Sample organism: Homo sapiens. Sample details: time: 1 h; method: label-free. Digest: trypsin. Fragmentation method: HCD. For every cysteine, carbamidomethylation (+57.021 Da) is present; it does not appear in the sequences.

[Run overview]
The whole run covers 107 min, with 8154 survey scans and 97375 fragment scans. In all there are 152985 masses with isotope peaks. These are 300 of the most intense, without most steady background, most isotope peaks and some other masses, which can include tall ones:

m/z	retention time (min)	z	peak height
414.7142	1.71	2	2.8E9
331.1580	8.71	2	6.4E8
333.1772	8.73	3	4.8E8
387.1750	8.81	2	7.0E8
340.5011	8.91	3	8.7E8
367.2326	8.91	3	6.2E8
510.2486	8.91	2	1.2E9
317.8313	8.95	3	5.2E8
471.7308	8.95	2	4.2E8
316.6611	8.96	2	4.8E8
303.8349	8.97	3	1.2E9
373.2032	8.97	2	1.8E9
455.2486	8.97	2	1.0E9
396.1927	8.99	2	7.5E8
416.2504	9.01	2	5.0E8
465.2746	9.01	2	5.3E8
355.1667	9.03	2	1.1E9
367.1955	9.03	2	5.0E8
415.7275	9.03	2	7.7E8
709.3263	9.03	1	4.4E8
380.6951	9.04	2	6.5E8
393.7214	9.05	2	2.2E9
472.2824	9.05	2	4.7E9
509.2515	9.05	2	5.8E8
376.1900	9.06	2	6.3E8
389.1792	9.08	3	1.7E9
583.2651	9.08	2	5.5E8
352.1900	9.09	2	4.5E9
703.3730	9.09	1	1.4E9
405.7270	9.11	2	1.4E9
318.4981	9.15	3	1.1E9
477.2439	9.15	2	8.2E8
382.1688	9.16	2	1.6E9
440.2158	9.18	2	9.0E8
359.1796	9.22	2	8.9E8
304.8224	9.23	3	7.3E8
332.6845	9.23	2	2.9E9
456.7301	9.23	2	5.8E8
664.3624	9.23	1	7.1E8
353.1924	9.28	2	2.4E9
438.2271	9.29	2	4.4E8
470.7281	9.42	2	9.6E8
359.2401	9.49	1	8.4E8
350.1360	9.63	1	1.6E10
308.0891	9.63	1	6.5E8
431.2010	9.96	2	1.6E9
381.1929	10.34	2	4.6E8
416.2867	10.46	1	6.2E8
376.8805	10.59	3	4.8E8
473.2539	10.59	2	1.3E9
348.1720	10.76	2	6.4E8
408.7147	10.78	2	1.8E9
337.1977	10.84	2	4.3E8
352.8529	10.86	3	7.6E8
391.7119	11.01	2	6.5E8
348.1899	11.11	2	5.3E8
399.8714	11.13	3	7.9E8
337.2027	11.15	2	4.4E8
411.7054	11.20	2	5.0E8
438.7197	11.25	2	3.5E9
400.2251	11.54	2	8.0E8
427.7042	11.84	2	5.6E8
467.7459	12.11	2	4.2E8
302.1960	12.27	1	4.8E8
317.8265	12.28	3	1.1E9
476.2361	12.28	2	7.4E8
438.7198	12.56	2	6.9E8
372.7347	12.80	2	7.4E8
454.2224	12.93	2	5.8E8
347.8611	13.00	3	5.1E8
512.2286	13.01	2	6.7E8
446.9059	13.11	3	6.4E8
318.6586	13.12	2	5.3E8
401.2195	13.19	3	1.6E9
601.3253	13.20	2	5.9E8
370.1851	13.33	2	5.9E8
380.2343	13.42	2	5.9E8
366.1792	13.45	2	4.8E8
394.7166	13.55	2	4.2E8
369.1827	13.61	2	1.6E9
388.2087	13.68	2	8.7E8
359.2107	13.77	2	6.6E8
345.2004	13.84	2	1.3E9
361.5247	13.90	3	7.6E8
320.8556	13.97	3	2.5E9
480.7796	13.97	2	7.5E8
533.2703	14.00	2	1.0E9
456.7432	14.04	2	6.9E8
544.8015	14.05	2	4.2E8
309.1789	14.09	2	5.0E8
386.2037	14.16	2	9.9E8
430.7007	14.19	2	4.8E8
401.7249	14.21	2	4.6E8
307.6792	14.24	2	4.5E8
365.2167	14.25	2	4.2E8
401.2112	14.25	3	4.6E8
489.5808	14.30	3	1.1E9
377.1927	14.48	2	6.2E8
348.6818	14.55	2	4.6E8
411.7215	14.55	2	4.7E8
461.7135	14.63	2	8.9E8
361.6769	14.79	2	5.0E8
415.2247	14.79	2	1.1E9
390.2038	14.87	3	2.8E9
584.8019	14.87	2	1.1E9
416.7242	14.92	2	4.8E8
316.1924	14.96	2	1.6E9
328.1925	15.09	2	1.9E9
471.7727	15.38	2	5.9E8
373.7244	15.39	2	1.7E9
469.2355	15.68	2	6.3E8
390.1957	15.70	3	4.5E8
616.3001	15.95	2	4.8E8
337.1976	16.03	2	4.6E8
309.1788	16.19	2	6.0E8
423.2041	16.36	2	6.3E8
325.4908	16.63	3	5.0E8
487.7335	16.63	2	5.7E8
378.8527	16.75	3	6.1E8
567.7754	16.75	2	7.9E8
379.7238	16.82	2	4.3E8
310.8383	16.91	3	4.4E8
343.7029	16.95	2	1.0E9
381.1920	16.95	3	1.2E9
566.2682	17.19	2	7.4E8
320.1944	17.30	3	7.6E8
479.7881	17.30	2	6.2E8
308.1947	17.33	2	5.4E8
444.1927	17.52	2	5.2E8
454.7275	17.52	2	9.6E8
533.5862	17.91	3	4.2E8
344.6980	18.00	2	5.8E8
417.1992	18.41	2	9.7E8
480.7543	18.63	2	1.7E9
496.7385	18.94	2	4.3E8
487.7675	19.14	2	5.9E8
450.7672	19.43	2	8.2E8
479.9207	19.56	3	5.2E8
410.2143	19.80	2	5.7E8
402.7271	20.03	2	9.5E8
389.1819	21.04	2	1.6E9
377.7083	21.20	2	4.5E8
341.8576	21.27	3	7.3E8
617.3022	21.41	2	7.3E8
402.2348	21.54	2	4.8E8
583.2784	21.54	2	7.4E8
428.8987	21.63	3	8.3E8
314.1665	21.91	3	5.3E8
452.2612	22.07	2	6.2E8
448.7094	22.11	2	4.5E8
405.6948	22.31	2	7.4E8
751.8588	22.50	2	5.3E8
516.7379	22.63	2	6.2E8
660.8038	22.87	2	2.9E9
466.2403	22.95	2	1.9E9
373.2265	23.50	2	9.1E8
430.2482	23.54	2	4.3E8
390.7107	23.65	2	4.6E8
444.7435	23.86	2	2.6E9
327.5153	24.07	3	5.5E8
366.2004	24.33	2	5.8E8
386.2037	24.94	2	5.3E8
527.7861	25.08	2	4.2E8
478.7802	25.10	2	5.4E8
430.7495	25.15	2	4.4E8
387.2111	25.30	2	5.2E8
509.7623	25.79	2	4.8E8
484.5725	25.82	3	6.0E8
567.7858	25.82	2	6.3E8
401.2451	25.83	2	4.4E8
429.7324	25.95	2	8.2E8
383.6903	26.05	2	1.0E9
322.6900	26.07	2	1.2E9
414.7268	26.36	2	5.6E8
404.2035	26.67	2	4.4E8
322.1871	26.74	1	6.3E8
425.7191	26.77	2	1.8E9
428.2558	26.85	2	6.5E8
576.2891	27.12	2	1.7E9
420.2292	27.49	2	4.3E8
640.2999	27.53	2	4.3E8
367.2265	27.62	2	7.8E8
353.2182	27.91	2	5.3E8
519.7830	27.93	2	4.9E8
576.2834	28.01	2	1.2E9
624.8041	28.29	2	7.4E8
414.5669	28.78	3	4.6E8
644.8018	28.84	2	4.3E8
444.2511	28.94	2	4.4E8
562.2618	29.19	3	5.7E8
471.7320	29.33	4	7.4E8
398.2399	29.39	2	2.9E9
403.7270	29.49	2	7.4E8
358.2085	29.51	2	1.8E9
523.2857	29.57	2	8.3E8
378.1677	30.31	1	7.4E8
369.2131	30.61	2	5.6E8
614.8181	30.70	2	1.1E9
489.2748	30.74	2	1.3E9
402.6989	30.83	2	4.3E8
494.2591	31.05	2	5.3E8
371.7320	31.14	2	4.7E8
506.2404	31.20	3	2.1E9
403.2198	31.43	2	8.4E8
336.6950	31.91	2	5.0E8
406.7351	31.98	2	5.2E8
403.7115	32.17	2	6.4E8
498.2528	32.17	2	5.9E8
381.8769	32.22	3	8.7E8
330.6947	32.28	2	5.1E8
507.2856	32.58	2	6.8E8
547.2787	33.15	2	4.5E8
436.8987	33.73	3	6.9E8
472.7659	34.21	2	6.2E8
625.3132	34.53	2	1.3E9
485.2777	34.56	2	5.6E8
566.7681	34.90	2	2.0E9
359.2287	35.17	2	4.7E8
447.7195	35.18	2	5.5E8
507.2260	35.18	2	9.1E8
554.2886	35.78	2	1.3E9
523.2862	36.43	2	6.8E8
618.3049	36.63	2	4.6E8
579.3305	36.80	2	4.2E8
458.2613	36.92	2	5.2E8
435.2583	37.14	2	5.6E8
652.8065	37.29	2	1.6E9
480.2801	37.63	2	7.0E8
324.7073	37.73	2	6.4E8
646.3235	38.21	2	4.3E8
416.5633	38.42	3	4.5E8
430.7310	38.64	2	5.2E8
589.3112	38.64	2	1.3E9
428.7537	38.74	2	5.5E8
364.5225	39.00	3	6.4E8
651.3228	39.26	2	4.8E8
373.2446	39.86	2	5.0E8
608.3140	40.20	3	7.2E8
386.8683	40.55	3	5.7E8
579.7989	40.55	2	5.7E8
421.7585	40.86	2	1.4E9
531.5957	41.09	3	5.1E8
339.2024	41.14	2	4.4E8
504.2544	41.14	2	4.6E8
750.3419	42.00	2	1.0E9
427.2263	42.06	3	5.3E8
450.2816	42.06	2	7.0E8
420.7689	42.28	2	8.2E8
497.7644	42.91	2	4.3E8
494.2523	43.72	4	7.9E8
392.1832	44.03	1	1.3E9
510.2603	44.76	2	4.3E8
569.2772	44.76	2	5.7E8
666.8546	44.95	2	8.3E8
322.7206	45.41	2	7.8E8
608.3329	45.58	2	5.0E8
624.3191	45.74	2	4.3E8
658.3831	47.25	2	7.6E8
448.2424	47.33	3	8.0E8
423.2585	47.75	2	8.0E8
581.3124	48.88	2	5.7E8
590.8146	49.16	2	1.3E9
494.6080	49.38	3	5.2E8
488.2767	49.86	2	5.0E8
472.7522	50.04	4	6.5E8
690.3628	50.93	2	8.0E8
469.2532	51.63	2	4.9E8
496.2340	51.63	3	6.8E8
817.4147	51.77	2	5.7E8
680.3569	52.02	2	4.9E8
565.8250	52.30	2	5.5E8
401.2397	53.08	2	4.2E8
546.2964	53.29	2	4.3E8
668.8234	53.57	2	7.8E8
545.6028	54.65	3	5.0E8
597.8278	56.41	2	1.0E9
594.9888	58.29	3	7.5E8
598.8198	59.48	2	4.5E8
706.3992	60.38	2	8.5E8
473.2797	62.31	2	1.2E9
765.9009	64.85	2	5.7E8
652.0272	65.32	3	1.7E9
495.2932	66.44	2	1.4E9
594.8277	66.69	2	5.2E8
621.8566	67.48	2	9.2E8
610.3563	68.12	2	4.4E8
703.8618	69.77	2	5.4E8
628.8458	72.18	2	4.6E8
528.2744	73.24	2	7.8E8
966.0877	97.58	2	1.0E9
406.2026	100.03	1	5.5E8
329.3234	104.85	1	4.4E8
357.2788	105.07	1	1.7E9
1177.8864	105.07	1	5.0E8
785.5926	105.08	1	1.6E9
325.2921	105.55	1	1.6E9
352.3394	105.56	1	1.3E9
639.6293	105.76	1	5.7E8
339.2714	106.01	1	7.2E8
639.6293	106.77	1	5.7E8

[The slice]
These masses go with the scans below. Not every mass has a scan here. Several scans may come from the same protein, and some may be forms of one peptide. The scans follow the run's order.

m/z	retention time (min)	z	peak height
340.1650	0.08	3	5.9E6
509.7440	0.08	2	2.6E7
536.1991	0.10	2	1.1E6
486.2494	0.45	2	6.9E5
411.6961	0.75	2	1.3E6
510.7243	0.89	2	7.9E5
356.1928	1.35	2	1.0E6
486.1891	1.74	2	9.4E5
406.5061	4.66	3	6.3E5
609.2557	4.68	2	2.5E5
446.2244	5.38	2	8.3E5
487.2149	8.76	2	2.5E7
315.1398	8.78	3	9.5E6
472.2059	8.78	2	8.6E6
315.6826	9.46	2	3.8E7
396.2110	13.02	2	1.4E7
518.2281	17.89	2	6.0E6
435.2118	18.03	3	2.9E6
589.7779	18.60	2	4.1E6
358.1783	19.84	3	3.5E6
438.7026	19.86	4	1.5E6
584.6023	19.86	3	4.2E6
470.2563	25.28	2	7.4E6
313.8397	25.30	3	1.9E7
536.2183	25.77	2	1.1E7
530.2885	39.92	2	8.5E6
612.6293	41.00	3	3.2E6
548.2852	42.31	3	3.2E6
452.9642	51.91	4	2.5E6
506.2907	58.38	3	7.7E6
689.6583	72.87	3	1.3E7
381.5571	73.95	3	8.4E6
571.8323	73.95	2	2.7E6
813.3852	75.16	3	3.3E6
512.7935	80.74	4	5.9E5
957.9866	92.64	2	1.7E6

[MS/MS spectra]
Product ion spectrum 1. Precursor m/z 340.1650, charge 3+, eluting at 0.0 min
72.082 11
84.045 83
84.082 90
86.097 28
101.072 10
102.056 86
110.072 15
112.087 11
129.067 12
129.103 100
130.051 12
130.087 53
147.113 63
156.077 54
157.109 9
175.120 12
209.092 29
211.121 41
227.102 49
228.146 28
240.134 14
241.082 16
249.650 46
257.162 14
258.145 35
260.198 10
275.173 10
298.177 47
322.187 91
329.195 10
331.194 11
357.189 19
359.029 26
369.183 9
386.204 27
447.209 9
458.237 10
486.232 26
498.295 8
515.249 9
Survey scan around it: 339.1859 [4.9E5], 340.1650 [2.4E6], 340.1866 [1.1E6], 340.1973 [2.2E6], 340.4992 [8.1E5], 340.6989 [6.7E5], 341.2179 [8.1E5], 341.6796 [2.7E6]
Match: AREEEEQK
How sure: very strong
Runners-up: none in contention
Protein: 28 kDa heat- and acid-stable phosphoprotein (PDAP1, Q13442)
Annotated peaks:
* 129.103 = y1-H2O
* 84.082 = Imm-K-NH3
* 102.056 = Imm-E
* 84.045 = Imm-E-H2O
* 147.113 = y1
* 130.087 = y1-NH3
* 211.121 = b2-NH3
* 258.145 = y2-NH3
* 228.146 = b2
* 386.204 = y3-H2O
* 486.232 = b4
* 357.189 = b3
* 257.162 = y2-H2O
* 112.087 = Imm-R-NH3
* 275.173 = y2
* 329.195 = a3
* 101.072 = Imm-Q
* 458.237 = a4
* 515.249 = y4-H2O

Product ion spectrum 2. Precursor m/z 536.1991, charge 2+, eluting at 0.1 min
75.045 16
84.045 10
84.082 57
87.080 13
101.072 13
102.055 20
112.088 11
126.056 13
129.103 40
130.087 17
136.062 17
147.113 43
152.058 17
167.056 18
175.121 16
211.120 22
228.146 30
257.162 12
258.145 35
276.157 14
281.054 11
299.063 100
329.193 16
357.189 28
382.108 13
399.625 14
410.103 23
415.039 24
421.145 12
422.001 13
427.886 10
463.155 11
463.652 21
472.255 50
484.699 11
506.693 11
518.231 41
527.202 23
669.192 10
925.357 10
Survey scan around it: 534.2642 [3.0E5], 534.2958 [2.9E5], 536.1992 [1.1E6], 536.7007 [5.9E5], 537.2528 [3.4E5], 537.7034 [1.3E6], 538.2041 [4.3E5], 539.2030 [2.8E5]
Match: AREEEEQK and an iron(III) ion in place of three protons (+52.911 Da), position not fixed by the fragments
How sure: weak
Runners-up: none in contention
Protein: 28 kDa heat- and acid-stable phosphoprotein (PDAP1, Q13442), if the peptide is right
Annotated peaks:
* 84.082 = Imm-K-NH3
* 147.113 = y1
* 129.103 = y1-H2O
* 258.145 = y2-NH3
* 228.146 = b2
* 410.103 = b3
* 527.202 = prec-H2O(2+)
* 211.120 = b2-NH3
* 102.055 = Imm-E
* 130.087 = y1-NH3
* 382.108 = a3
* 101.072 = Imm-Q
* 257.162 = y2-H2O
* 463.155 = b7(2+)
* 112.088 = Imm-R-NH3
* 84.045 = Imm-E-H2O

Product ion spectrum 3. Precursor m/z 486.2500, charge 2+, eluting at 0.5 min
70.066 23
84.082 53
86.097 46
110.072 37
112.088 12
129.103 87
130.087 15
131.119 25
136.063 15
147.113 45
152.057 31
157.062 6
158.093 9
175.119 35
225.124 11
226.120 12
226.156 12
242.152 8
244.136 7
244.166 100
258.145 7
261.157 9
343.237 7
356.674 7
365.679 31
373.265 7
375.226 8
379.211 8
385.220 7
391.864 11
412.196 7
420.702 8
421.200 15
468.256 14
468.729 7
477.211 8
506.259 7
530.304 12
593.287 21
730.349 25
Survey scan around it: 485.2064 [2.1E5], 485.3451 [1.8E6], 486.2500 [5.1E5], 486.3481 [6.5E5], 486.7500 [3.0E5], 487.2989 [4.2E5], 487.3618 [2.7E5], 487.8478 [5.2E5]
Match: LQHSGSTNK
How sure: very strong
Runners-up: none in contention
Protein: Probable helicase with zinc finger domain (HELZ, P42694)
Annotated peaks:
* 129.103 = y1-H2O
* 84.082 = Imm-K-NH3
* 86.097 = Imm-L/I
* 147.113 = y1
* 110.072 = Imm-H
* 365.679 = y7(2+)
* 730.349 = y7
* 593.287 = y6
* 421.200 = y8-NH3(2+)
* 130.087 = y1-NH3
* 225.124 = y4(2+)
* 261.157 = y2
* 420.702 = y8-H2O(2+)
* 379.211 = b3
* 242.152 = b2
* 356.674 = y7-H2O(2+)
* 506.259 = y5

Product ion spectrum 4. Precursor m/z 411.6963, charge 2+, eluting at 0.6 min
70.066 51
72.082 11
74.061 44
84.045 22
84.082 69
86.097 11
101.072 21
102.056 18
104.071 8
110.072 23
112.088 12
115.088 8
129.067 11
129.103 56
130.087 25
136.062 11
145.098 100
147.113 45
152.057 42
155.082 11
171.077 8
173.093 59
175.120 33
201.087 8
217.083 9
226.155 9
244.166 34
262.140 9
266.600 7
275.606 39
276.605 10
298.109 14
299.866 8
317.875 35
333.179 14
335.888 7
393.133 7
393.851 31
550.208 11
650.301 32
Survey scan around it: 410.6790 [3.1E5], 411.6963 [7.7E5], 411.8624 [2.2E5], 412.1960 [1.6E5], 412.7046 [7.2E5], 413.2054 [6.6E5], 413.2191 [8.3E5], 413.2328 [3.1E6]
Match: TASTEADK
How sure: very strong
Runners-up: none in contention
Protein: Thimet oligopeptidase (THOP1, P52888)
Annotated peaks:
* 145.098 = a2
* 84.082 = Imm-K-NH3
* 173.093 = b2
* 129.103 = y1-H2O
* 147.113 = y1
* 74.061 = a1
* 650.301 = y6
* 130.087 = y1-NH3
* 84.045 = Imm-E-H2O
* 102.056 = Imm-E
* 333.179 = y3
* 155.082 = b2-H2O
* 262.140 = y2

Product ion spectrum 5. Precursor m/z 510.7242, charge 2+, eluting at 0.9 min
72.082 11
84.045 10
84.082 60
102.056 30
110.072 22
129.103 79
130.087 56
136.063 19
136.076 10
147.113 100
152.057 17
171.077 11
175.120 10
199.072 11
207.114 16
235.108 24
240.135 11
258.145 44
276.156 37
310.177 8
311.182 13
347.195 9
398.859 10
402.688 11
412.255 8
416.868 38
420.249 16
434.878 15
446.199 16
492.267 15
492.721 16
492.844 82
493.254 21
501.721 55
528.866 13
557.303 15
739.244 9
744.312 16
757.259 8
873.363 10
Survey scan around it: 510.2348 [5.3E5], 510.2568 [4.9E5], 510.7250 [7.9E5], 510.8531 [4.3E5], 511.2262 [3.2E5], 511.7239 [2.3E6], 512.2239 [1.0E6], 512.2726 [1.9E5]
Match: ESSCHSSVK
How sure: very strong
Runners-up: none in contention
Protein: Serum response factor-binding protein 1 (SRFBP1, Q8NEF9)
Annotated peaks:
* 147.113 = y1
* 129.103 = y1-H2O
* 84.082 = Imm-K-NH3
* 130.087 = y1-NH3
* 501.721 = prec-H2O(2+)
* 102.056 = a1
* 110.072 = Imm-H
* 420.249 = y4
* 446.199 = y8(2+)
* 557.303 = y5
* 72.082 = Imm-V
* 402.688 = y7(2+)
* 199.072 = b2-H2O
* 84.045 = Imm-E-H2O
* 757.259 = b7-H2O

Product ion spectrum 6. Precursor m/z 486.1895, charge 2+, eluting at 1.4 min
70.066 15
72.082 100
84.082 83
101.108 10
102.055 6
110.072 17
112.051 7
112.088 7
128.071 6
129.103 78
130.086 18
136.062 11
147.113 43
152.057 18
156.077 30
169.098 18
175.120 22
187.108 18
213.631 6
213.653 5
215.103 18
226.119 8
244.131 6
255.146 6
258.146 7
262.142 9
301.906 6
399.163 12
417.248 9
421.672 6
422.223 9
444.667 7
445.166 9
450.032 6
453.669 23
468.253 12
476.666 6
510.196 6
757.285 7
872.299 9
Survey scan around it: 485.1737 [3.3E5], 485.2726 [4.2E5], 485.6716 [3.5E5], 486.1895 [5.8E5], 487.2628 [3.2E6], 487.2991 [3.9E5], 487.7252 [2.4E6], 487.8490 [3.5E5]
Match: VDNDENEH
How sure: moderate
Runners-up: none in contention
Protein: Nucleophosmin (NPM1, P06748), if the peptide is right
Annotated peaks:
* 72.082 = Imm-V
* 156.077 = y1
* 187.108 = a2
* 215.103 = b2
* 110.072 = Imm-H
* 399.163 = y3
* 872.299 = y7
* 757.285 = y6
* 510.196 = y4-H2O
* 102.055 = Imm-E

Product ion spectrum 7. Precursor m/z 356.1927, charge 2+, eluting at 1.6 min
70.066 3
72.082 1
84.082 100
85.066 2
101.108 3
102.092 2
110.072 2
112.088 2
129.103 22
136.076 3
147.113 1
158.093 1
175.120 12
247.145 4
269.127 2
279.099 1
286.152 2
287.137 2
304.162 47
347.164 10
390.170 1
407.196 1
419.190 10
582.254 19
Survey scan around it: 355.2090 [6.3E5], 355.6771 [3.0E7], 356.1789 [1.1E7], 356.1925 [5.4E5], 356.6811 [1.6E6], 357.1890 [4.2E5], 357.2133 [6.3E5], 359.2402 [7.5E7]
Match: unknown

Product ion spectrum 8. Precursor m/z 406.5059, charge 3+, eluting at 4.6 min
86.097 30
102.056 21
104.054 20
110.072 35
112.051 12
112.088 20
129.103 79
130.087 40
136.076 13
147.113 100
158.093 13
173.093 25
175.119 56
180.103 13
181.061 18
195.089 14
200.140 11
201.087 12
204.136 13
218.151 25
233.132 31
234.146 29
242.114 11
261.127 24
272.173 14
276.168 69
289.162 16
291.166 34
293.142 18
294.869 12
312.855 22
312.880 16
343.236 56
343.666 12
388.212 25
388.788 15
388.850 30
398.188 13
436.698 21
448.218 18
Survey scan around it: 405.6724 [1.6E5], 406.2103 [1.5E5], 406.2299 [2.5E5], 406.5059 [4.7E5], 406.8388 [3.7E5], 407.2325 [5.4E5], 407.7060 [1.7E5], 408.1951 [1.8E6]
Match: EDTGETHGDTR
How sure: very strong
Runners-up: none in contention
Protein: Serum response factor-binding protein 1 (SRFBP1, Q8NEF9)
Annotated peaks:
* 276.168 = y2
* 175.119 = y1
* 110.072 = Imm-H
* 102.056 = a1
* 436.698 = y8(2+)
* 112.088 = Imm-R-NH3
* 293.142 = y5(2+)
* 448.218 = y4
* 158.093 = y1-NH3
* 343.666 = y6(2+)

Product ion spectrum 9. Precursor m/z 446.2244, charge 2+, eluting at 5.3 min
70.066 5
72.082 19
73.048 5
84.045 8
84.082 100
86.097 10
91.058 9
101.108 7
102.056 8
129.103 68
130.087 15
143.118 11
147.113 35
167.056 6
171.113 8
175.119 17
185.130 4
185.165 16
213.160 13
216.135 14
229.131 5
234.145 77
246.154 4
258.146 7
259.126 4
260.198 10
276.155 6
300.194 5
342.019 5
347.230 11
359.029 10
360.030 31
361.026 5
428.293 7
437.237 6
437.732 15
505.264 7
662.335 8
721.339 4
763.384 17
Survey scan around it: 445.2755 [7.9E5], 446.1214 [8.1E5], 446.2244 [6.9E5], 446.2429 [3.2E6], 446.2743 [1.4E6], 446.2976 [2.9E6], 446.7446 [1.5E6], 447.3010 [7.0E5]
Match: VASEQTEK
How sure: strong
Runners-up: none in contention
Protein: Pleckstrin homology domain-containing family O member 2 (PLEKHO2, Q8TD55)
Annotated peaks:
* 84.082 = Imm-K-NH3
* 129.103 = y1-H2O
* 147.113 = y1
* 72.082 = Imm-V
* 130.087 = y1-NH3
* 143.118 = a2
* 84.045 = Imm-E-H2O
* 171.113 = b2
* 102.056 = Imm-E
* 101.108 = Imm-K
* 258.146 = b3
* 505.264 = y4
* 276.155 = y2
* 259.126 = y2-NH3
* 721.339 = y6

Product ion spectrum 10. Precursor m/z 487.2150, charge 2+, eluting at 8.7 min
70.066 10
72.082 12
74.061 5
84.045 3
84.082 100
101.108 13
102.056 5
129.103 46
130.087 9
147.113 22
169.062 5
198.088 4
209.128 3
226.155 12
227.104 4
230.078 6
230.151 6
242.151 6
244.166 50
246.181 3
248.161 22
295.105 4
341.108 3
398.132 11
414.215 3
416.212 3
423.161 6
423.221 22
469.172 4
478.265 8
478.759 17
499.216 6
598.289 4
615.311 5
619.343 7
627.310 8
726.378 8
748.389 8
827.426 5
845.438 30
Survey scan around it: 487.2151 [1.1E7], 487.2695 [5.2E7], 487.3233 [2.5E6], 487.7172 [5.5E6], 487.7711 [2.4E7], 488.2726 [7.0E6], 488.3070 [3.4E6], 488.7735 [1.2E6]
Match: EGGDGAAGDPK
How sure: strong
Runners-up: none in contention
Protein: 28 kDa heat- and acid-stable phosphoprotein (PDAP1, Q13442)
Annotated peaks:
* 84.082 = Imm-K-NH3
* 244.166 = y2
* 129.103 = y1-H2O
* 147.113 = y1
* 101.108 = Imm-K
* 398.132 = b5-H2O
* 70.066 = Imm-P
* 130.087 = y1-NH3
* 230.078 = internal GGD
* 102.056 = a1
* 615.311 = y7
* 169.062 = b2-H2O
* 469.172 = b6-H2O
* 598.289 = y7-NH3
* 84.045 = Imm-E-H2O
* 341.108 = b4-H2O
* 416.212 = y4
Further peaks fit a co-eluting peptide: KPESNAVTK, charge 2, m/z 487.27; its peaks: b2 226.155, y2 248.161, y6 619.343, b6 627.310, b7 726.378, b8 827.426, y8 845.438

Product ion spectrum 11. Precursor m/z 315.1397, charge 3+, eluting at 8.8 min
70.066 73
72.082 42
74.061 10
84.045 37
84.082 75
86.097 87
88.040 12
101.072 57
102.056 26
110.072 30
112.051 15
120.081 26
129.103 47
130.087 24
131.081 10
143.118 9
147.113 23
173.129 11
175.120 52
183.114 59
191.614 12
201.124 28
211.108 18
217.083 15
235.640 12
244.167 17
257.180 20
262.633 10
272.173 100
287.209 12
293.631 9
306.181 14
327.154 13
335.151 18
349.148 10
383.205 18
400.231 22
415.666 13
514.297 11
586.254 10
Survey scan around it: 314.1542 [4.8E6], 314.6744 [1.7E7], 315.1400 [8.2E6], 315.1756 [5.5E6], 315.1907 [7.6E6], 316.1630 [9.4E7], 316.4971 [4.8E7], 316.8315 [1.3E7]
Match: LDENHCR
How sure: very strong
Runners-up: none in contention
Protein: Unconventional myosin-Ig (MYO1G, B0I1T2)
Annotated peaks:
* 86.097 = Imm-L/I
* 175.120 = y1
* 84.045 = Imm-E-H2O
* 110.072 = Imm-H
* 201.124 = a2
* 102.056 = Imm-E
* 335.151 = y2
* 211.108 = b2-H2O
* 415.666 = y6(2+)
* 88.040 = Imm-D
* 586.254 = y4
* 349.148 = y5-H2O(2+)
* 293.631 = y4(2+)

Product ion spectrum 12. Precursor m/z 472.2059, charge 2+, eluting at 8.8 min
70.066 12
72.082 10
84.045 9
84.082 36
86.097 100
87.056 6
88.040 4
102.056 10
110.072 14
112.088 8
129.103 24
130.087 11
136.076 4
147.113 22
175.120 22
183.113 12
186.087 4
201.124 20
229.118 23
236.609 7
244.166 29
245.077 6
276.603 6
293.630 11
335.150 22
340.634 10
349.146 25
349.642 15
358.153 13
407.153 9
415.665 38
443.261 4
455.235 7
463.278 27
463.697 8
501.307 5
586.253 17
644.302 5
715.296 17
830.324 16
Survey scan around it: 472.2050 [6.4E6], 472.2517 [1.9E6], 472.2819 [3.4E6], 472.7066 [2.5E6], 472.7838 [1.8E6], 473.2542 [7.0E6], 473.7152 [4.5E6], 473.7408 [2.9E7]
The same neutral mass as scan 11, in a different charge state and at about the same time. Recurring here: that scan's y1, y2, y4, y4(2+) and y6(2+).
Match: LDENHCR
How sure: very strong
Runners-up: none in contention
Protein: Unconventional myosin-Ig (MYO1G, B0I1T2)
Annotated peaks:
* 86.097 = Imm-L/I
* 415.665 = y6(2+)
* 349.146 = y5-H2O(2+)
* 229.118 = b2
* 335.150 = y2
* 175.120 = y1
* 201.124 = a2
* 715.296 = y5
* 586.253 = y4
* 830.324 = y6
* 349.642 = y5-NH3(2+)
* 110.072 = Imm-H
* 358.153 = y5(2+)
* 293.630 = y4(2+)
* 102.056 = Imm-E
* 84.045 = Imm-E-H2O
* 407.153 = y6-NH3(2+)
* 463.697 = prec-NH3(2+)
* 112.088 = Imm-R-NH3
* 87.056 = Imm-N
* 245.077 = internal DE
* 88.040 = Imm-D

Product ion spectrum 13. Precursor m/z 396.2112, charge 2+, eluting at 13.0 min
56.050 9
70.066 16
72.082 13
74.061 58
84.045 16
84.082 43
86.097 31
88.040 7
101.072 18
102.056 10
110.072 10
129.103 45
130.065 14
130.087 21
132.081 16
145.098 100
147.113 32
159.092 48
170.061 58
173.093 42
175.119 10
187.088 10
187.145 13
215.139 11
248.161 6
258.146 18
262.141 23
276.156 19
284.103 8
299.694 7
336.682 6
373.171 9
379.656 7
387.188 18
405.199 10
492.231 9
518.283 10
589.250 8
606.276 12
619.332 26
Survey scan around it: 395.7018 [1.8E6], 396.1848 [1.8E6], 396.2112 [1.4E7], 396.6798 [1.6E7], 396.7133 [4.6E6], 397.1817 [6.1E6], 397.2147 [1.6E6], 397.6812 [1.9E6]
Match: TATLEEK
How sure: very strong
Runners-up: none in contention
Protein: Large ribosomal subunit protein uL13 (RPL13A, P40429) (or a close relative)
Annotated peaks:
* 145.098 = a2
* 74.061 = a1
* 129.103 = y1-H2O
* 84.082 = Imm-K-NH3
* 173.093 = b2
* 147.113 = y1
* 86.097 = Imm-L/I
* 619.332 = y5
* 130.087 = y1-NH3
* 276.156 = y2
* 387.188 = y3-H2O
* 258.146 = y2-H2O
* 84.045 = Imm-E-H2O
* 187.145 = internal TL-CO
* 215.139 = internal TL
* 405.199 = y3
* 102.056 = Imm-E
* 518.283 = y4
* 336.682 = y6-H2O(2+)

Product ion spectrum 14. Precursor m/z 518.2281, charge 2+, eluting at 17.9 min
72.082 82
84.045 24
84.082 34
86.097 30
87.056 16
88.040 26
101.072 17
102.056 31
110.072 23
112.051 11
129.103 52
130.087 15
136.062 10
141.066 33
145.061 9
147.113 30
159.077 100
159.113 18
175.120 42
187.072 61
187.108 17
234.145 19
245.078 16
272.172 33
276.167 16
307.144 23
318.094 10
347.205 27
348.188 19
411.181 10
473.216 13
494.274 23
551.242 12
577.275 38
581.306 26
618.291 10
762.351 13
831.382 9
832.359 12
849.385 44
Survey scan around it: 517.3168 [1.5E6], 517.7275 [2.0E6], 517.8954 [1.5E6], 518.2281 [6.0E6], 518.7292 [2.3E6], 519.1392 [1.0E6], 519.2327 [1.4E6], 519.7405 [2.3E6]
Match: GESGQSW[Dioxidation]PR
How sure: strong
Runners-up: none in contention
Protein: Prostaglandin E synthase 3 (PTGES3, Q15185)
Annotated peaks:
* 159.077 = a2
* 187.072 = b2
* 849.385 = y7
* 175.120 = y1
* 577.275 = y4
* 272.172 = y2
* 102.056 = Imm-E
* 84.045 = Imm-E-H2O
* 101.072 = Imm-Q
* 762.351 = y6
* 473.216 = y3-NH3
* 832.359 = y7-NH3
* 831.382 = y7-H2O

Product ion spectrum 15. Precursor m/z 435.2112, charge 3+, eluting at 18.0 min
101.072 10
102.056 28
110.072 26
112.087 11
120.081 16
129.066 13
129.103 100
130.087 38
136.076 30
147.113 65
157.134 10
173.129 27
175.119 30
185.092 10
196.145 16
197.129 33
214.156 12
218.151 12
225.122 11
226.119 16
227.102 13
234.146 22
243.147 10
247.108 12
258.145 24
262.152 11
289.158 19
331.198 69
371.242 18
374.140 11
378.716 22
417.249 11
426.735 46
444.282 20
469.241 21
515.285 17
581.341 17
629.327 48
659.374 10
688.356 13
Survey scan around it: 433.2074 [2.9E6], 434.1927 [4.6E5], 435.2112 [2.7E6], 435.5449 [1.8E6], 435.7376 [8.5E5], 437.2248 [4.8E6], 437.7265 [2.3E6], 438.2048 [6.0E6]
Match: KNPEM[Oxidation]EDLPSK
How sure: very strong
Runners-up: none in contention
Protein: Nuclear valosin-containing protein-like (NVL, O15381)
Annotated peaks:
* 129.103 = y1-H2O
* 331.198 = y3
* 147.113 = y1
* 130.087 = y1-NH3
* 102.056 = Imm-E
* 234.146 = y2
* 469.241 = b4
* 444.282 = y4
* 226.119 = b2-NH3
* 688.356 = y6
* 374.140 = internal PEM[Oxidation]
* 243.147 = b2

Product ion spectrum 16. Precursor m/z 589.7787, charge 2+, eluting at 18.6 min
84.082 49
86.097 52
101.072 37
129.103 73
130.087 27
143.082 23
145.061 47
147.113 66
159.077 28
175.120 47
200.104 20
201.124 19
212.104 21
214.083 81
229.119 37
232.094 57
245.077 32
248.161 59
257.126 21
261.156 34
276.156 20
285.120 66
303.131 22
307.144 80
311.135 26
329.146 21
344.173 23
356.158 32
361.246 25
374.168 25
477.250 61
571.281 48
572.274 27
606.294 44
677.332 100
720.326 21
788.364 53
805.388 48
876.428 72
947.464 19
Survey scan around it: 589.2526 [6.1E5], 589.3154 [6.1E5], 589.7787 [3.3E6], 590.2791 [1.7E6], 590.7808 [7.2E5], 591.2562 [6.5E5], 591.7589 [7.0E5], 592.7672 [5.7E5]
Match: SGSAAQAEGLCK
How sure: very strong
Runners-up: none in contention
Protein: Dol-P-Man:Man(5)GlcNAc(2)-PP-Dol alpha-1,3-mannosyltransferase (ALG3, Q92685)
Annotated peaks:
* 677.332 = y6
* 214.083 = b3-H2O
* 307.144 = y2
* 129.103 = y1-H2O
* 876.428 = y8
* 147.113 = y1
* 285.120 = b4-H2O
* 477.250 = y4
* 232.094 = b3
* 788.364 = y7-NH3
* 86.097 = Imm-L/I
* 84.082 = Imm-K-NH3
* 805.388 = y7
* 145.061 = b2
* 606.294 = y5
* 101.072 = Imm-Q
* 356.158 = b5-H2O
* 159.077 = internal SA
* 130.087 = y1-NH3
* 311.135 = internal QAE-H2O
* 374.168 = b5
* 143.082 = internal AA
* 303.131 = b4
* 329.146 = internal QAE
* 200.104 = internal AQ
* 947.464 = y9

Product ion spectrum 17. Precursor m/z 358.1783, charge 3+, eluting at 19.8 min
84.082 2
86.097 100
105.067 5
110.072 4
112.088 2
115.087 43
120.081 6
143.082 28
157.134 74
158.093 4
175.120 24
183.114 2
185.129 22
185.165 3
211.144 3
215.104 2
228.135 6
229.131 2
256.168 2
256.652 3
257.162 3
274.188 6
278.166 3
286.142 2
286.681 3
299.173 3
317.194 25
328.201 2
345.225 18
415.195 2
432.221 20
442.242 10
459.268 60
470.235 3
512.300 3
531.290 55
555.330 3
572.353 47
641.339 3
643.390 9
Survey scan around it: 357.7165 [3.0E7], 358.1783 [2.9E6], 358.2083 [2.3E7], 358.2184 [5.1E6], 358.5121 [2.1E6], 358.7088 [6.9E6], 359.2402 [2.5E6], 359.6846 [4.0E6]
Match: SCALEHVTR
How sure: strong
Runners-up: none in contention
Protein: Pleckstrin homology domain-containing family O member 2 (PLEKHO2, Q8TD55)
Annotated peaks:
* 86.097 = Imm-L/I
* 175.120 = y1
* 158.093 = y1-NH3
* 110.072 = Imm-H
* 641.339 = y5
* 512.300 = y4
* 256.652 = y4(2+)
* 112.088 = Imm-R-NH3

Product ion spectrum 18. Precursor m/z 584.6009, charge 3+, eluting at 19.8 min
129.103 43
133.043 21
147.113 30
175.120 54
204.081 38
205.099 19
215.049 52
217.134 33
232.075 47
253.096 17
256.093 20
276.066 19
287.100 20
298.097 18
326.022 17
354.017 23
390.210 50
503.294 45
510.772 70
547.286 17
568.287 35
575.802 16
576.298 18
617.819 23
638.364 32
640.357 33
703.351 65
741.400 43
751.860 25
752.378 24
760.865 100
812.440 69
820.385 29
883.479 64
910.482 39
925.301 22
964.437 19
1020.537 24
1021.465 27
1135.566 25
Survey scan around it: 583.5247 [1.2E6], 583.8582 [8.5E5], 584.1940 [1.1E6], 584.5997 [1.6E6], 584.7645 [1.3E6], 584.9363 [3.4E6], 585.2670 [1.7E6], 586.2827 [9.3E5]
Match: ACDGNVDHAATHITNR
How sure: very strong
Runners-up: none in contention
Protein: NEDD8 ultimate buster 1 (NUB1, Q9Y5A7)
Annotated peaks:
* 760.865 = y14(2+)
* 510.772 = y9(2+)
* 812.440 = y7
* 703.351 = y13(2+)
* 883.479 = y8
* 175.120 = y1
* 390.210 = y3
* 232.075 = b2
* 503.294 = y4
* 741.400 = y6
* 204.081 = a2
* 568.287 = y10(2+)
* 640.357 = y5
* 751.860 = y14-H2O(2+)
* 1135.566 = y10
* 1020.537 = y9
* 617.819 = y11(2+)
* 133.043 = Imm-C(cam)
* 287.100 = internal DGN
* 276.066 = internal CD
* 253.096 = internal DH

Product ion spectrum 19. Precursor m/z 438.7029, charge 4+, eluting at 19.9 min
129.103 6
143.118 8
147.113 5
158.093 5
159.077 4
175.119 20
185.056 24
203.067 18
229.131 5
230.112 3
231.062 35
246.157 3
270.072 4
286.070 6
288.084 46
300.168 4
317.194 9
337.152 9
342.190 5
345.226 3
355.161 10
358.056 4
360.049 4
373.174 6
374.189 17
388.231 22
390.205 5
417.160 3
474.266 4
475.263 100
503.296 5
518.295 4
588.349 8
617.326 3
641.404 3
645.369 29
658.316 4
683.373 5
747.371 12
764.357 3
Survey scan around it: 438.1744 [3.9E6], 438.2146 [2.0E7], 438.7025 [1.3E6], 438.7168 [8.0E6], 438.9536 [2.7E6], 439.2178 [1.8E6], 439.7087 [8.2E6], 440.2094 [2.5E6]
Same neutral mass as scan 18, in a different charge state and at about the same time. The peaks in common include scan 18's y1, y3 and y4.
Match: ACDGNVDHAATHITNR
How sure: weak
Runners-up: none in contention
Protein: NEDD8 ultimate buster 1 (NUB1, Q9Y5A7), if the peptide is right
Annotated peaks:
* 175.119 = y1
* 158.093 = y1-NH3
* 390.205 = y3
* 503.296 = y4

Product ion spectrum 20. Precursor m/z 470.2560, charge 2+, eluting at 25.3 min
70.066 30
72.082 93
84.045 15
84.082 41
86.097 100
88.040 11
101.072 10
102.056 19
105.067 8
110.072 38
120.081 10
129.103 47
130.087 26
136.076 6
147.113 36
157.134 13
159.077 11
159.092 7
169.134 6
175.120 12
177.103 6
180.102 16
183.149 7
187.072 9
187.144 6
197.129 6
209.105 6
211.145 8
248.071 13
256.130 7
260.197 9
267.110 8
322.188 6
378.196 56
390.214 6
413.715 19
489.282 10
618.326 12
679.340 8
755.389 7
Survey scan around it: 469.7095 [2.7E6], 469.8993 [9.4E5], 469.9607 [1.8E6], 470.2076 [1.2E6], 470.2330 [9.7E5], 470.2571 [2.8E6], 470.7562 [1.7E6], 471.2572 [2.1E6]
Match: LAHEVGWK
How sure: very strong
Runners-up: none in contention
Protein: Large ribosomal subunit protein uL13 (RPL13A, P40429)
Annotated peaks:
* 86.097 = Imm-L/I
* 72.082 = Imm-V
* 378.196 = y6(2+)
* 129.103 = y1-H2O
* 84.082 = Imm-K-NH3
* 110.072 = Imm-H
* 147.113 = y1
* 130.087 = y1-NH3
* 102.056 = Imm-E
* 413.715 = y7(2+)
* 84.045 = Imm-E-H2O
* 157.134 = a2
* 618.326 = y5
* 489.282 = y4
* 267.110 = internal HE
* 159.092 = Imm-W
* 755.389 = y6
* 390.214 = y3
* 209.105 = internal AH
* 322.188 = b3

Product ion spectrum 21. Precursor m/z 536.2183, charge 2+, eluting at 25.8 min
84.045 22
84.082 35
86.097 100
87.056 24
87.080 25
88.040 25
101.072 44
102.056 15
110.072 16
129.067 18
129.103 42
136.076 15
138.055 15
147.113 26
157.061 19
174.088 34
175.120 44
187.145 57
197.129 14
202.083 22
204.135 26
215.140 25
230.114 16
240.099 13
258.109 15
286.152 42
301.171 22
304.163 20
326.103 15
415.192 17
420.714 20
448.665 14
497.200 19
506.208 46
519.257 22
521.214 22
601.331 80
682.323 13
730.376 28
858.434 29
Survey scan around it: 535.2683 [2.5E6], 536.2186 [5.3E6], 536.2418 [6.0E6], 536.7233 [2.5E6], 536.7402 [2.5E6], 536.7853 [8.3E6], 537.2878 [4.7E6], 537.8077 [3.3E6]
Match: no peptide assigned

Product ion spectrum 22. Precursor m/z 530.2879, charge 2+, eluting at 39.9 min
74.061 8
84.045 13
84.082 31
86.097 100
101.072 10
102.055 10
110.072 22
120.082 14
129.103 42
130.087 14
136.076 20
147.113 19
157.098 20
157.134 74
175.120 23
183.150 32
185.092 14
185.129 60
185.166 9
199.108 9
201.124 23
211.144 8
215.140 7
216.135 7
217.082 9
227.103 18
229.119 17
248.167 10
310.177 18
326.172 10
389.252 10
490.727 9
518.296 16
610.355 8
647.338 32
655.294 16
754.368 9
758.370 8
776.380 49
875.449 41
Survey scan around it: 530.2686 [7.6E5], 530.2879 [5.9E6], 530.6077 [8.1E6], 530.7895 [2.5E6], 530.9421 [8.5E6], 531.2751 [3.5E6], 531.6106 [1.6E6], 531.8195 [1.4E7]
Match: ALVEEEITR
How sure: very strong
Runners-up: none in contention
Protein: Cyclin-G-associated kinase (GAK, O14976)
Annotated peaks:
* 86.097 = Imm-L/I
* 157.134 = a2
* 185.129 = b2
* 776.380 = y6
* 875.449 = y7
* 647.338 = y5
* 201.124 = internal VE-CO
* 175.120 = y1
* 229.119 = internal VE
* 518.296 = y4
* 84.045 = Imm-E-H2O
* 389.252 = y3
* 102.055 = Imm-E
* 758.370 = y6-H2O
* 74.061 = Imm-T
* 215.140 = internal IT

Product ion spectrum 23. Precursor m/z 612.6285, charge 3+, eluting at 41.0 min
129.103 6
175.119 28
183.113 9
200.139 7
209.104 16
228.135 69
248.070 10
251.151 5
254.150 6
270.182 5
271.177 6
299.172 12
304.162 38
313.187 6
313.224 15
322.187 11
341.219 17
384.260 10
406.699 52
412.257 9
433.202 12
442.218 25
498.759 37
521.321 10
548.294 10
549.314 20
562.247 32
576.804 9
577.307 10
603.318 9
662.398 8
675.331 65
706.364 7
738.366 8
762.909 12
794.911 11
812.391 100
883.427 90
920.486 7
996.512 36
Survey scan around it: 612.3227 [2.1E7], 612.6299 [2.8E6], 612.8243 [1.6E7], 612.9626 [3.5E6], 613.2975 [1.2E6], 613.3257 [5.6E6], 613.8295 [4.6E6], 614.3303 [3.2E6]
Match: SCILRPGGSEDASAM[Oxidation]LR
How sure: weak
Runners-up: none in contention
Protein: Thimet oligopeptidase (THOP1, P52888), if the peptide is right
Annotated peaks:
* 175.119 = y1
* 762.909 = y15-CH4SO(2+)
* 794.911 = y15(2+)
* 248.070 = b2
* 738.366 = y14(2+)
* 706.364 = y14-CH4SO(2+)
* 271.177 = y2-NH3
Further peaks fit a co-eluting peptide: AGVLAHLEEER, charge 2, m/z 612.32; its peaks: b3 228.135, y2 304.162, b4 341.219, b5 412.257, y3 433.202, b6 549.314, y4 562.247, b7 662.398, y5 675.331, y6 812.391, y7 883.427, b9 920.486, y8 996.512

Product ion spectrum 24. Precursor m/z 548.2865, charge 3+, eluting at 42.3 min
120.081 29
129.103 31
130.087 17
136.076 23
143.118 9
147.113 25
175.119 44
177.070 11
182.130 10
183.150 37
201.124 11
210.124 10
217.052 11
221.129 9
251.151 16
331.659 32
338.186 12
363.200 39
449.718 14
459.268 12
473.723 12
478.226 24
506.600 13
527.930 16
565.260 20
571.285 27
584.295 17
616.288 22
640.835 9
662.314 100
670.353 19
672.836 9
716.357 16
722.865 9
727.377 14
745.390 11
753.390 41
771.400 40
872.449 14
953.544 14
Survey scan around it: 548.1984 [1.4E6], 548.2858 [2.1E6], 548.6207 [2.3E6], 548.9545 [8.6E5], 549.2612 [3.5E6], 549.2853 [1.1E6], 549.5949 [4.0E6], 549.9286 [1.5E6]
Match: GRIEDVTPIPSDSTR
How sure: very strong
Runners-up: none in contention
Protein: Small ribosomal subunit protein uS11 (RPS14, P62263)
Annotated peaks:
* 662.314 = y6
* 175.119 = y1
* 753.390 = b7-H2O
* 771.400 = b7
* 363.200 = y3
* 331.659 = y6(2+)
* 571.285 = b5
* 478.226 = y4
* 565.260 = y5
* 670.353 = b6
* 872.449 = y8
* 201.124 = internal VT
* 640.835 = b12(2+)

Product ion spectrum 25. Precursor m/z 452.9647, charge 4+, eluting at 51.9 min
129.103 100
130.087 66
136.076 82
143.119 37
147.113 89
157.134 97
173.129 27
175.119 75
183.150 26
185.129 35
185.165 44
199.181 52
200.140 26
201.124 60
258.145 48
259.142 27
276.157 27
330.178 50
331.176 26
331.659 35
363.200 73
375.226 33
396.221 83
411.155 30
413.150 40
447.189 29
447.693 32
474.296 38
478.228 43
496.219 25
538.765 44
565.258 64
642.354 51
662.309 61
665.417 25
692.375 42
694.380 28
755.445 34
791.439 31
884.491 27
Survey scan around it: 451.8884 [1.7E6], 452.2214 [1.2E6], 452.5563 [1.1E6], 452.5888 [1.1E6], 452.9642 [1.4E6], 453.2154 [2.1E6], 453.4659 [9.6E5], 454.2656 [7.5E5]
Match: IGRIEDVTPIPSDSTR with an iron(III) ion in place of three protons (+52.911 Da) (unlocalised)
How sure: weak
Runners-up: none in contention
Protein: Small ribosomal subunit protein uS11 (RPS14, P62263), if the peptide is right
Annotated peaks:
* 175.119 = y1
* 363.200 = y3
* 565.258 = y5
* 662.309 = y6
* 478.228 = y4
* 143.119 = a2
* 331.659 = y6(2+)
* 259.142 = y2-NH3

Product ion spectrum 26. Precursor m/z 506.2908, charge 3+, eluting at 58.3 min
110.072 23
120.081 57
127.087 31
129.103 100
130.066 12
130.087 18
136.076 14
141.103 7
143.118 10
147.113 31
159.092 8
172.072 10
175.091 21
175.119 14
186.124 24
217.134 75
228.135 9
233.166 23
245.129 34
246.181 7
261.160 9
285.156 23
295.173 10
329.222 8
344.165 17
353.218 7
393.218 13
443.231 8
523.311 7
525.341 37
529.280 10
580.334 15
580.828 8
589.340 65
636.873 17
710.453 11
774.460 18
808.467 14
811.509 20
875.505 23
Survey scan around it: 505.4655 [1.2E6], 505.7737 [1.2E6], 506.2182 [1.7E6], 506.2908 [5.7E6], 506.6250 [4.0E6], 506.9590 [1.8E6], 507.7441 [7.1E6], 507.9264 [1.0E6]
Match: PFLNGLTGKPVM[Oxidation]VK
How sure: very strong
Runners-up: none in contention
Protein: Small nuclear ribonucleoprotein F (SNRPF, P62306)
Annotated peaks:
* 129.103 = y1-H2O
* 217.134 = a2
* 589.340 = y5
* 120.081 = Imm-F
* 525.341 = y5-CH4SO
* 245.129 = b2
* 147.113 = y1
* 186.124 = internal GK
* 285.156 = internal LNG
* 875.505 = y8
* 233.166 = internal FL-CO
* 811.509 = y8-CH4SO
* 774.460 = y7
* 130.087 = y1-NH3
* 636.873 = y12(2+)
* 344.165 = internal PVM[Oxidation]
* 580.334 = y11(2+)
* 393.218 = y3
* 172.072 = internal NG
* 295.173 = y5(2+)
* 529.280 = b5
* 261.160 = internal FL
* 228.135 = internal LN
* 443.231 = internal PVM[Oxidation]V
* 329.222 = y3-CH4SO
* 523.311 = y10(2+)
* 246.181 = y2

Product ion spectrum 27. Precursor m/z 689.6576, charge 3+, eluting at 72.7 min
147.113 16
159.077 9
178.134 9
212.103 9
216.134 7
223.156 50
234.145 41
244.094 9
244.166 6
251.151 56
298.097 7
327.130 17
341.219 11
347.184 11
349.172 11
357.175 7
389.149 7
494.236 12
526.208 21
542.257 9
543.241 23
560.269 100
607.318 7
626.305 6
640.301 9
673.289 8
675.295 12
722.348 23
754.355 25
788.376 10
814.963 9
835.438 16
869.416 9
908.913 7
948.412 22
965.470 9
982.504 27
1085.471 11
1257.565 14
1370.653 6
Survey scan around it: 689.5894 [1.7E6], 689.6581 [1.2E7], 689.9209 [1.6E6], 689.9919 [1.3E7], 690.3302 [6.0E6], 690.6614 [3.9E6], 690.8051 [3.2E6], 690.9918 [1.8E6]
Match: HLNEIDLFHCIDPNDSK
How sure: very strong
Runners-up: none in contention
Protein: Prostaglandin E synthase 3 (PTGES3, Q15185)
Annotated peaks:
* 560.269 = y5
* 251.151 = b2
* 223.156 = a2
* 234.145 = y2
* 982.504 = b8
* 754.355 = b12(2+)
* 722.348 = b6
* 543.241 = y9(2+)
* 948.412 = y8
* 526.208 = internal HCID
* 327.130 = internal DPN
* 835.438 = b7
* 147.113 = y1
* 675.295 = y6
* 494.236 = b4
* 349.172 = y3
* 1085.471 = y9
* 347.184 = b3-H2O
* 788.376 = y7
* 542.257 = y5-H2O
* 640.301 = b10(2+)
* 244.094 = internal NE
* 212.103 = internal PN
* 908.913 = y15(2+)
* 298.097 = internal HC
* 389.149 = internal CID
* 216.134 = y2-H2O
* 607.318 = b5

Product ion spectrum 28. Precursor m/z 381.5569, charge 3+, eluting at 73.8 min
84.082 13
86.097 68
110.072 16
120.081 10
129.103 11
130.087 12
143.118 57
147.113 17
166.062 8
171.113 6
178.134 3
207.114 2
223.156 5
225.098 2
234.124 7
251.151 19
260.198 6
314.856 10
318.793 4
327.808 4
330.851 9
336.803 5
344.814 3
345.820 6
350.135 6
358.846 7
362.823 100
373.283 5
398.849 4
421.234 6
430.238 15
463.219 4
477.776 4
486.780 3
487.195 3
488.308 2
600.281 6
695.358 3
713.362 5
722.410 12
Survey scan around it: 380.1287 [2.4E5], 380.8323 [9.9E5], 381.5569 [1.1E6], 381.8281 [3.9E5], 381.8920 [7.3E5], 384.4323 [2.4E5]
Match: GLLHSFDLLK
How sure: very strong
Runners-up: none in contention
Protein: Eukaryotic translation initiation factor 2A (EIF2A, Q9BY44)
Annotated peaks:
* 86.097 = Imm-L/I
* 143.118 = a2
* 251.151 = internal LH
* 147.113 = y1
* 110.072 = Imm-H
* 430.238 = y7(2+)
* 84.082 = Imm-K-NH3
* 722.410 = y6
* 130.087 = y1-NH3
* 129.103 = y1-H2O
* 120.081 = Imm-F
* 260.198 = y2
* 350.135 = internal SFD
* 421.234 = y7-H2O(2+)
* 171.113 = b2
* 223.156 = internal LH-CO
* 373.283 = y3
* 477.776 = y8-H2O(2+)
* 463.219 = internal SFDL
* 487.195 = internal HSFD
* 486.780 = y8(2+)
* 488.308 = y4
* 225.098 = internal HS

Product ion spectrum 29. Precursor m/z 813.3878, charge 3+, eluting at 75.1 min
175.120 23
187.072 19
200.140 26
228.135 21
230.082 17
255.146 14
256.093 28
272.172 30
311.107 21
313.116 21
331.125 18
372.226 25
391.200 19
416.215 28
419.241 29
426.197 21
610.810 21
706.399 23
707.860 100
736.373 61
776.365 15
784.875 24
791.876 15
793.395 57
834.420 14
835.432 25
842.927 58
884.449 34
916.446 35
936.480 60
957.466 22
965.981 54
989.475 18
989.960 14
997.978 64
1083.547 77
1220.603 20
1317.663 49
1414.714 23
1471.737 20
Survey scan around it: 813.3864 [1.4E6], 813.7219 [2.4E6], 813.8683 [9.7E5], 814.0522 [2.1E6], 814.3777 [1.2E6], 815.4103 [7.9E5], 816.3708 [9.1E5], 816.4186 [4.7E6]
Match: GSEGLYM[Oxidation]VNGPPHFTESTVFPR
How sure: very strong
Runners-up: none in contention
Protein: Eukaryotic translation initiation factor 2A (EIF2A, Q9BY44)
Annotated peaks:
* 707.860 = y12(2+)
* 1083.547 = y9
* 997.978 = y17(2+)
* 736.373 = y13(2+)
* 936.480 = y8
* 842.927 = y15(2+)
* 793.395 = y14(2+)
* 965.981 = y17-CH4SO(2+)
* 1317.663 = y11
* 916.446 = y16(2+)
* 884.449 = y16-CH4SO(2+)
* 272.172 = y2
* 419.241 = y3
* 256.093 = b3-H2O
* 835.432 = y7
* 784.875 = y14-NH3(2+)
* 175.120 = y1
* 1414.714 = y12
* 426.197 = b5-H2O
* 610.810 = y10(2+)
* 313.116 = b4-H2O
* 311.107 = internal YM[Oxidation]
* 1220.603 = y10
* 1471.737 = y13
* 187.072 = internal EG
* 331.125 = b4
* 834.420 = y15-NH3(2+)
* 255.146 = y2-NH3

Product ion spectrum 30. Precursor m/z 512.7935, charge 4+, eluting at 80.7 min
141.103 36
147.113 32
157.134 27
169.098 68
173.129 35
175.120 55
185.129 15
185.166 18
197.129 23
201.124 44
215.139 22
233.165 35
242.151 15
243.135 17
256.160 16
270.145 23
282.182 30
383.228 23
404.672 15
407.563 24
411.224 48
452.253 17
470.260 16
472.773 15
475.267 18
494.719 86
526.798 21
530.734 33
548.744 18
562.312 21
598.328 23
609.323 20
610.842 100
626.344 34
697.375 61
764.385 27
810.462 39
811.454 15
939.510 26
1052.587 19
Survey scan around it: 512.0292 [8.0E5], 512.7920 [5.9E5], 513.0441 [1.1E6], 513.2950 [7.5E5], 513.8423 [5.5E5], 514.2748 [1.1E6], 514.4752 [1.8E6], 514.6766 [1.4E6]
Match: no peptide assigned

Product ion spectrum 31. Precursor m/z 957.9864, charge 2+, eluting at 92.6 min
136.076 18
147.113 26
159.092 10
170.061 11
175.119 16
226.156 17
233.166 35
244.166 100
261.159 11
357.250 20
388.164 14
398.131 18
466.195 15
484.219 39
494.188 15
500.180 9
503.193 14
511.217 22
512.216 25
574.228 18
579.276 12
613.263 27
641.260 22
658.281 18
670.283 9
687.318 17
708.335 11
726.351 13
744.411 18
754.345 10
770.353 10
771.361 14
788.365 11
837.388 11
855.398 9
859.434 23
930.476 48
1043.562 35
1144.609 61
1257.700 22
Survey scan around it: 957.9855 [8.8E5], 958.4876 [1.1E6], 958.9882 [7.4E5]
Match: FLD[Dehydrated]GNELTLADCNLLPK
How sure: strong
Runners-up: none in contention
Protein: Chloride intracellular channel protein 1 (CLIC1, O00299)
Annotated peaks:
* 244.166 = y2
* 1144.609 = y10
* 930.476 = y8
* 233.166 = a2
* 1043.562 = y9
* 147.113 = y1
* 512.216 = b5-NH3
* 859.434 = y7
* 641.260 = b6-NH3
* 1257.700 = y11
* 357.250 = y3
* 744.411 = y6
* 398.131 = internal D[Dehydrated]GNE
* 658.281 = b6
* 226.156 = y2-H2O
* 771.361 = b7
* 503.193 = internal DCNL
* 388.164 = internal CNL
* 261.159 = b2
* 754.345 = b7-NH3
* 855.398 = b8-NH3

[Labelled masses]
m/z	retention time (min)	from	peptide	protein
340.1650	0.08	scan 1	AREEEEQK	PDAP1
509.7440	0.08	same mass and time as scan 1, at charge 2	AREEEEQK	PDAP1
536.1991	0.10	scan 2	AREEEEQK, carrying an iron(III) ion in place of three protons (+52.911 Da) at an undetermined site (only a guess)	PDAP1, if the peptide is right
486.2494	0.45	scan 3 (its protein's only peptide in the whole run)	LQHSGSTNK	HELZ (rests on one peptide)
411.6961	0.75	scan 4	TASTEADK	THOP1
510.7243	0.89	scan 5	ESSCHSSVK	SRFBP1
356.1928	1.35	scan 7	not assigned	-
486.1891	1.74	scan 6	VDNDENEH (uncertain)	NPM1, if the peptide is right
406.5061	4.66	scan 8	EDTGETHGDTR	SRFBP1
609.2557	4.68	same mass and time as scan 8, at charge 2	EDTGETHGDTR	SRFBP1
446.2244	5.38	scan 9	VASEQTEK	PLEKHO2
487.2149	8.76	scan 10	EGGDGAAGDPK	PDAP1
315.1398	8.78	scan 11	LDENHCR	MYO1G
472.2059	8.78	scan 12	LDENHCR	MYO1G
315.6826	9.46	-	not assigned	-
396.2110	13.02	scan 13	TATLEEK	RPL13A (or a close relative)
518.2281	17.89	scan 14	GESGQSW[Dioxidation]PR	PTGES3
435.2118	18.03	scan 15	KNPEM[Oxidation]EDLPSK	NVL
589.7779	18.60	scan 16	SGSAAQAEGLCK	ALG3
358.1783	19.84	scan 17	SCALEHVTR	PLEKHO2
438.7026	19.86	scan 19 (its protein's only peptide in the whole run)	ACDGNVDHAATHITNR (uncertain)	NUB1, if the peptide is right (rests on one peptide)
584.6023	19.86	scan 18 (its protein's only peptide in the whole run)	ACDGNVDHAATHITNR	NUB1 (rests on one peptide)
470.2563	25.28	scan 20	LAHEVGWK	RPL13A
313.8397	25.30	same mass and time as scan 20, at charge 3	LAHEVGWK	RPL13A
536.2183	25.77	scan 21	not assigned	-
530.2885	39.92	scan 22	ALVEEEITR	GAK
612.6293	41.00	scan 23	SCILRPGGSEDASAM[Oxidation]LR (uncertain)	THOP1, if the peptide is right
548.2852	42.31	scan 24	GRIEDVTPIPSDSTR	RPS14
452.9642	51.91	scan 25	IGRIEDVTPIPSDSTR with an iron(III) ion in place of three protons (+52.911 Da); the site is not settled (only a guess)	RPS14, if the peptide is right
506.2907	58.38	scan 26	PFLNGLTGKPVM[Oxidation]VK	SNRPF
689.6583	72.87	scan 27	HLNEIDLFHCIDPNDSK	PTGES3
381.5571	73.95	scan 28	GLLHSFDLLK	EIF2A
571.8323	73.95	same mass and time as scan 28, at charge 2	GLLHSFDLLK	EIF2A
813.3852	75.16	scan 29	GSEGLYM[Oxidation]VNGPPHFTESTVFPR	EIF2A
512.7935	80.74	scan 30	not assigned	-
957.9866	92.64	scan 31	FLD[Dehydrated]GNELTLADCNLLPK	CLIC1

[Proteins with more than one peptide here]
- Scans 1 and 10: 2 peptides of 28 kDa heat- and acid-stable phosphoprotein (PDAP1, Q13442). These scans cover residues 34-52 of its 181 residues. Scan 2 may belong here too.
- Scans 5 and 8: 2 peptides of Serum response factor-binding protein 1 (SRFBP1, Q8NEF9). These scans cover residues 297-305 and 317-327 of its 429 residues.
- Scans 9 and 17: 2 peptides of Pleckstrin homology domain-containing family O member 2 (PLEKHO2, Q8TD55). These scans cover residues 134-142 and 418-425 of its 490 residues.
- Scans 13 and 20: 2 peptides of Large ribosomal subunit protein uL13 (RPL13A, P40429). These scans cover residues 141-148 and 153-159 of its 203 residues. 1 of the peptides could also come from a close relative.
- Scans 14 and 27: 2 peptides of Prostaglandin E synthase 3 (PTGES3, Q15185). These scans cover residues 49-65 and 80-88 of its 160 residues.
- Scans 28 and 29: 2 peptides of Eukaryotic translation initiation factor 2A (EIF2A, Q9BY44). These scans cover residues 12-33 and 68-77 of its 585 residues.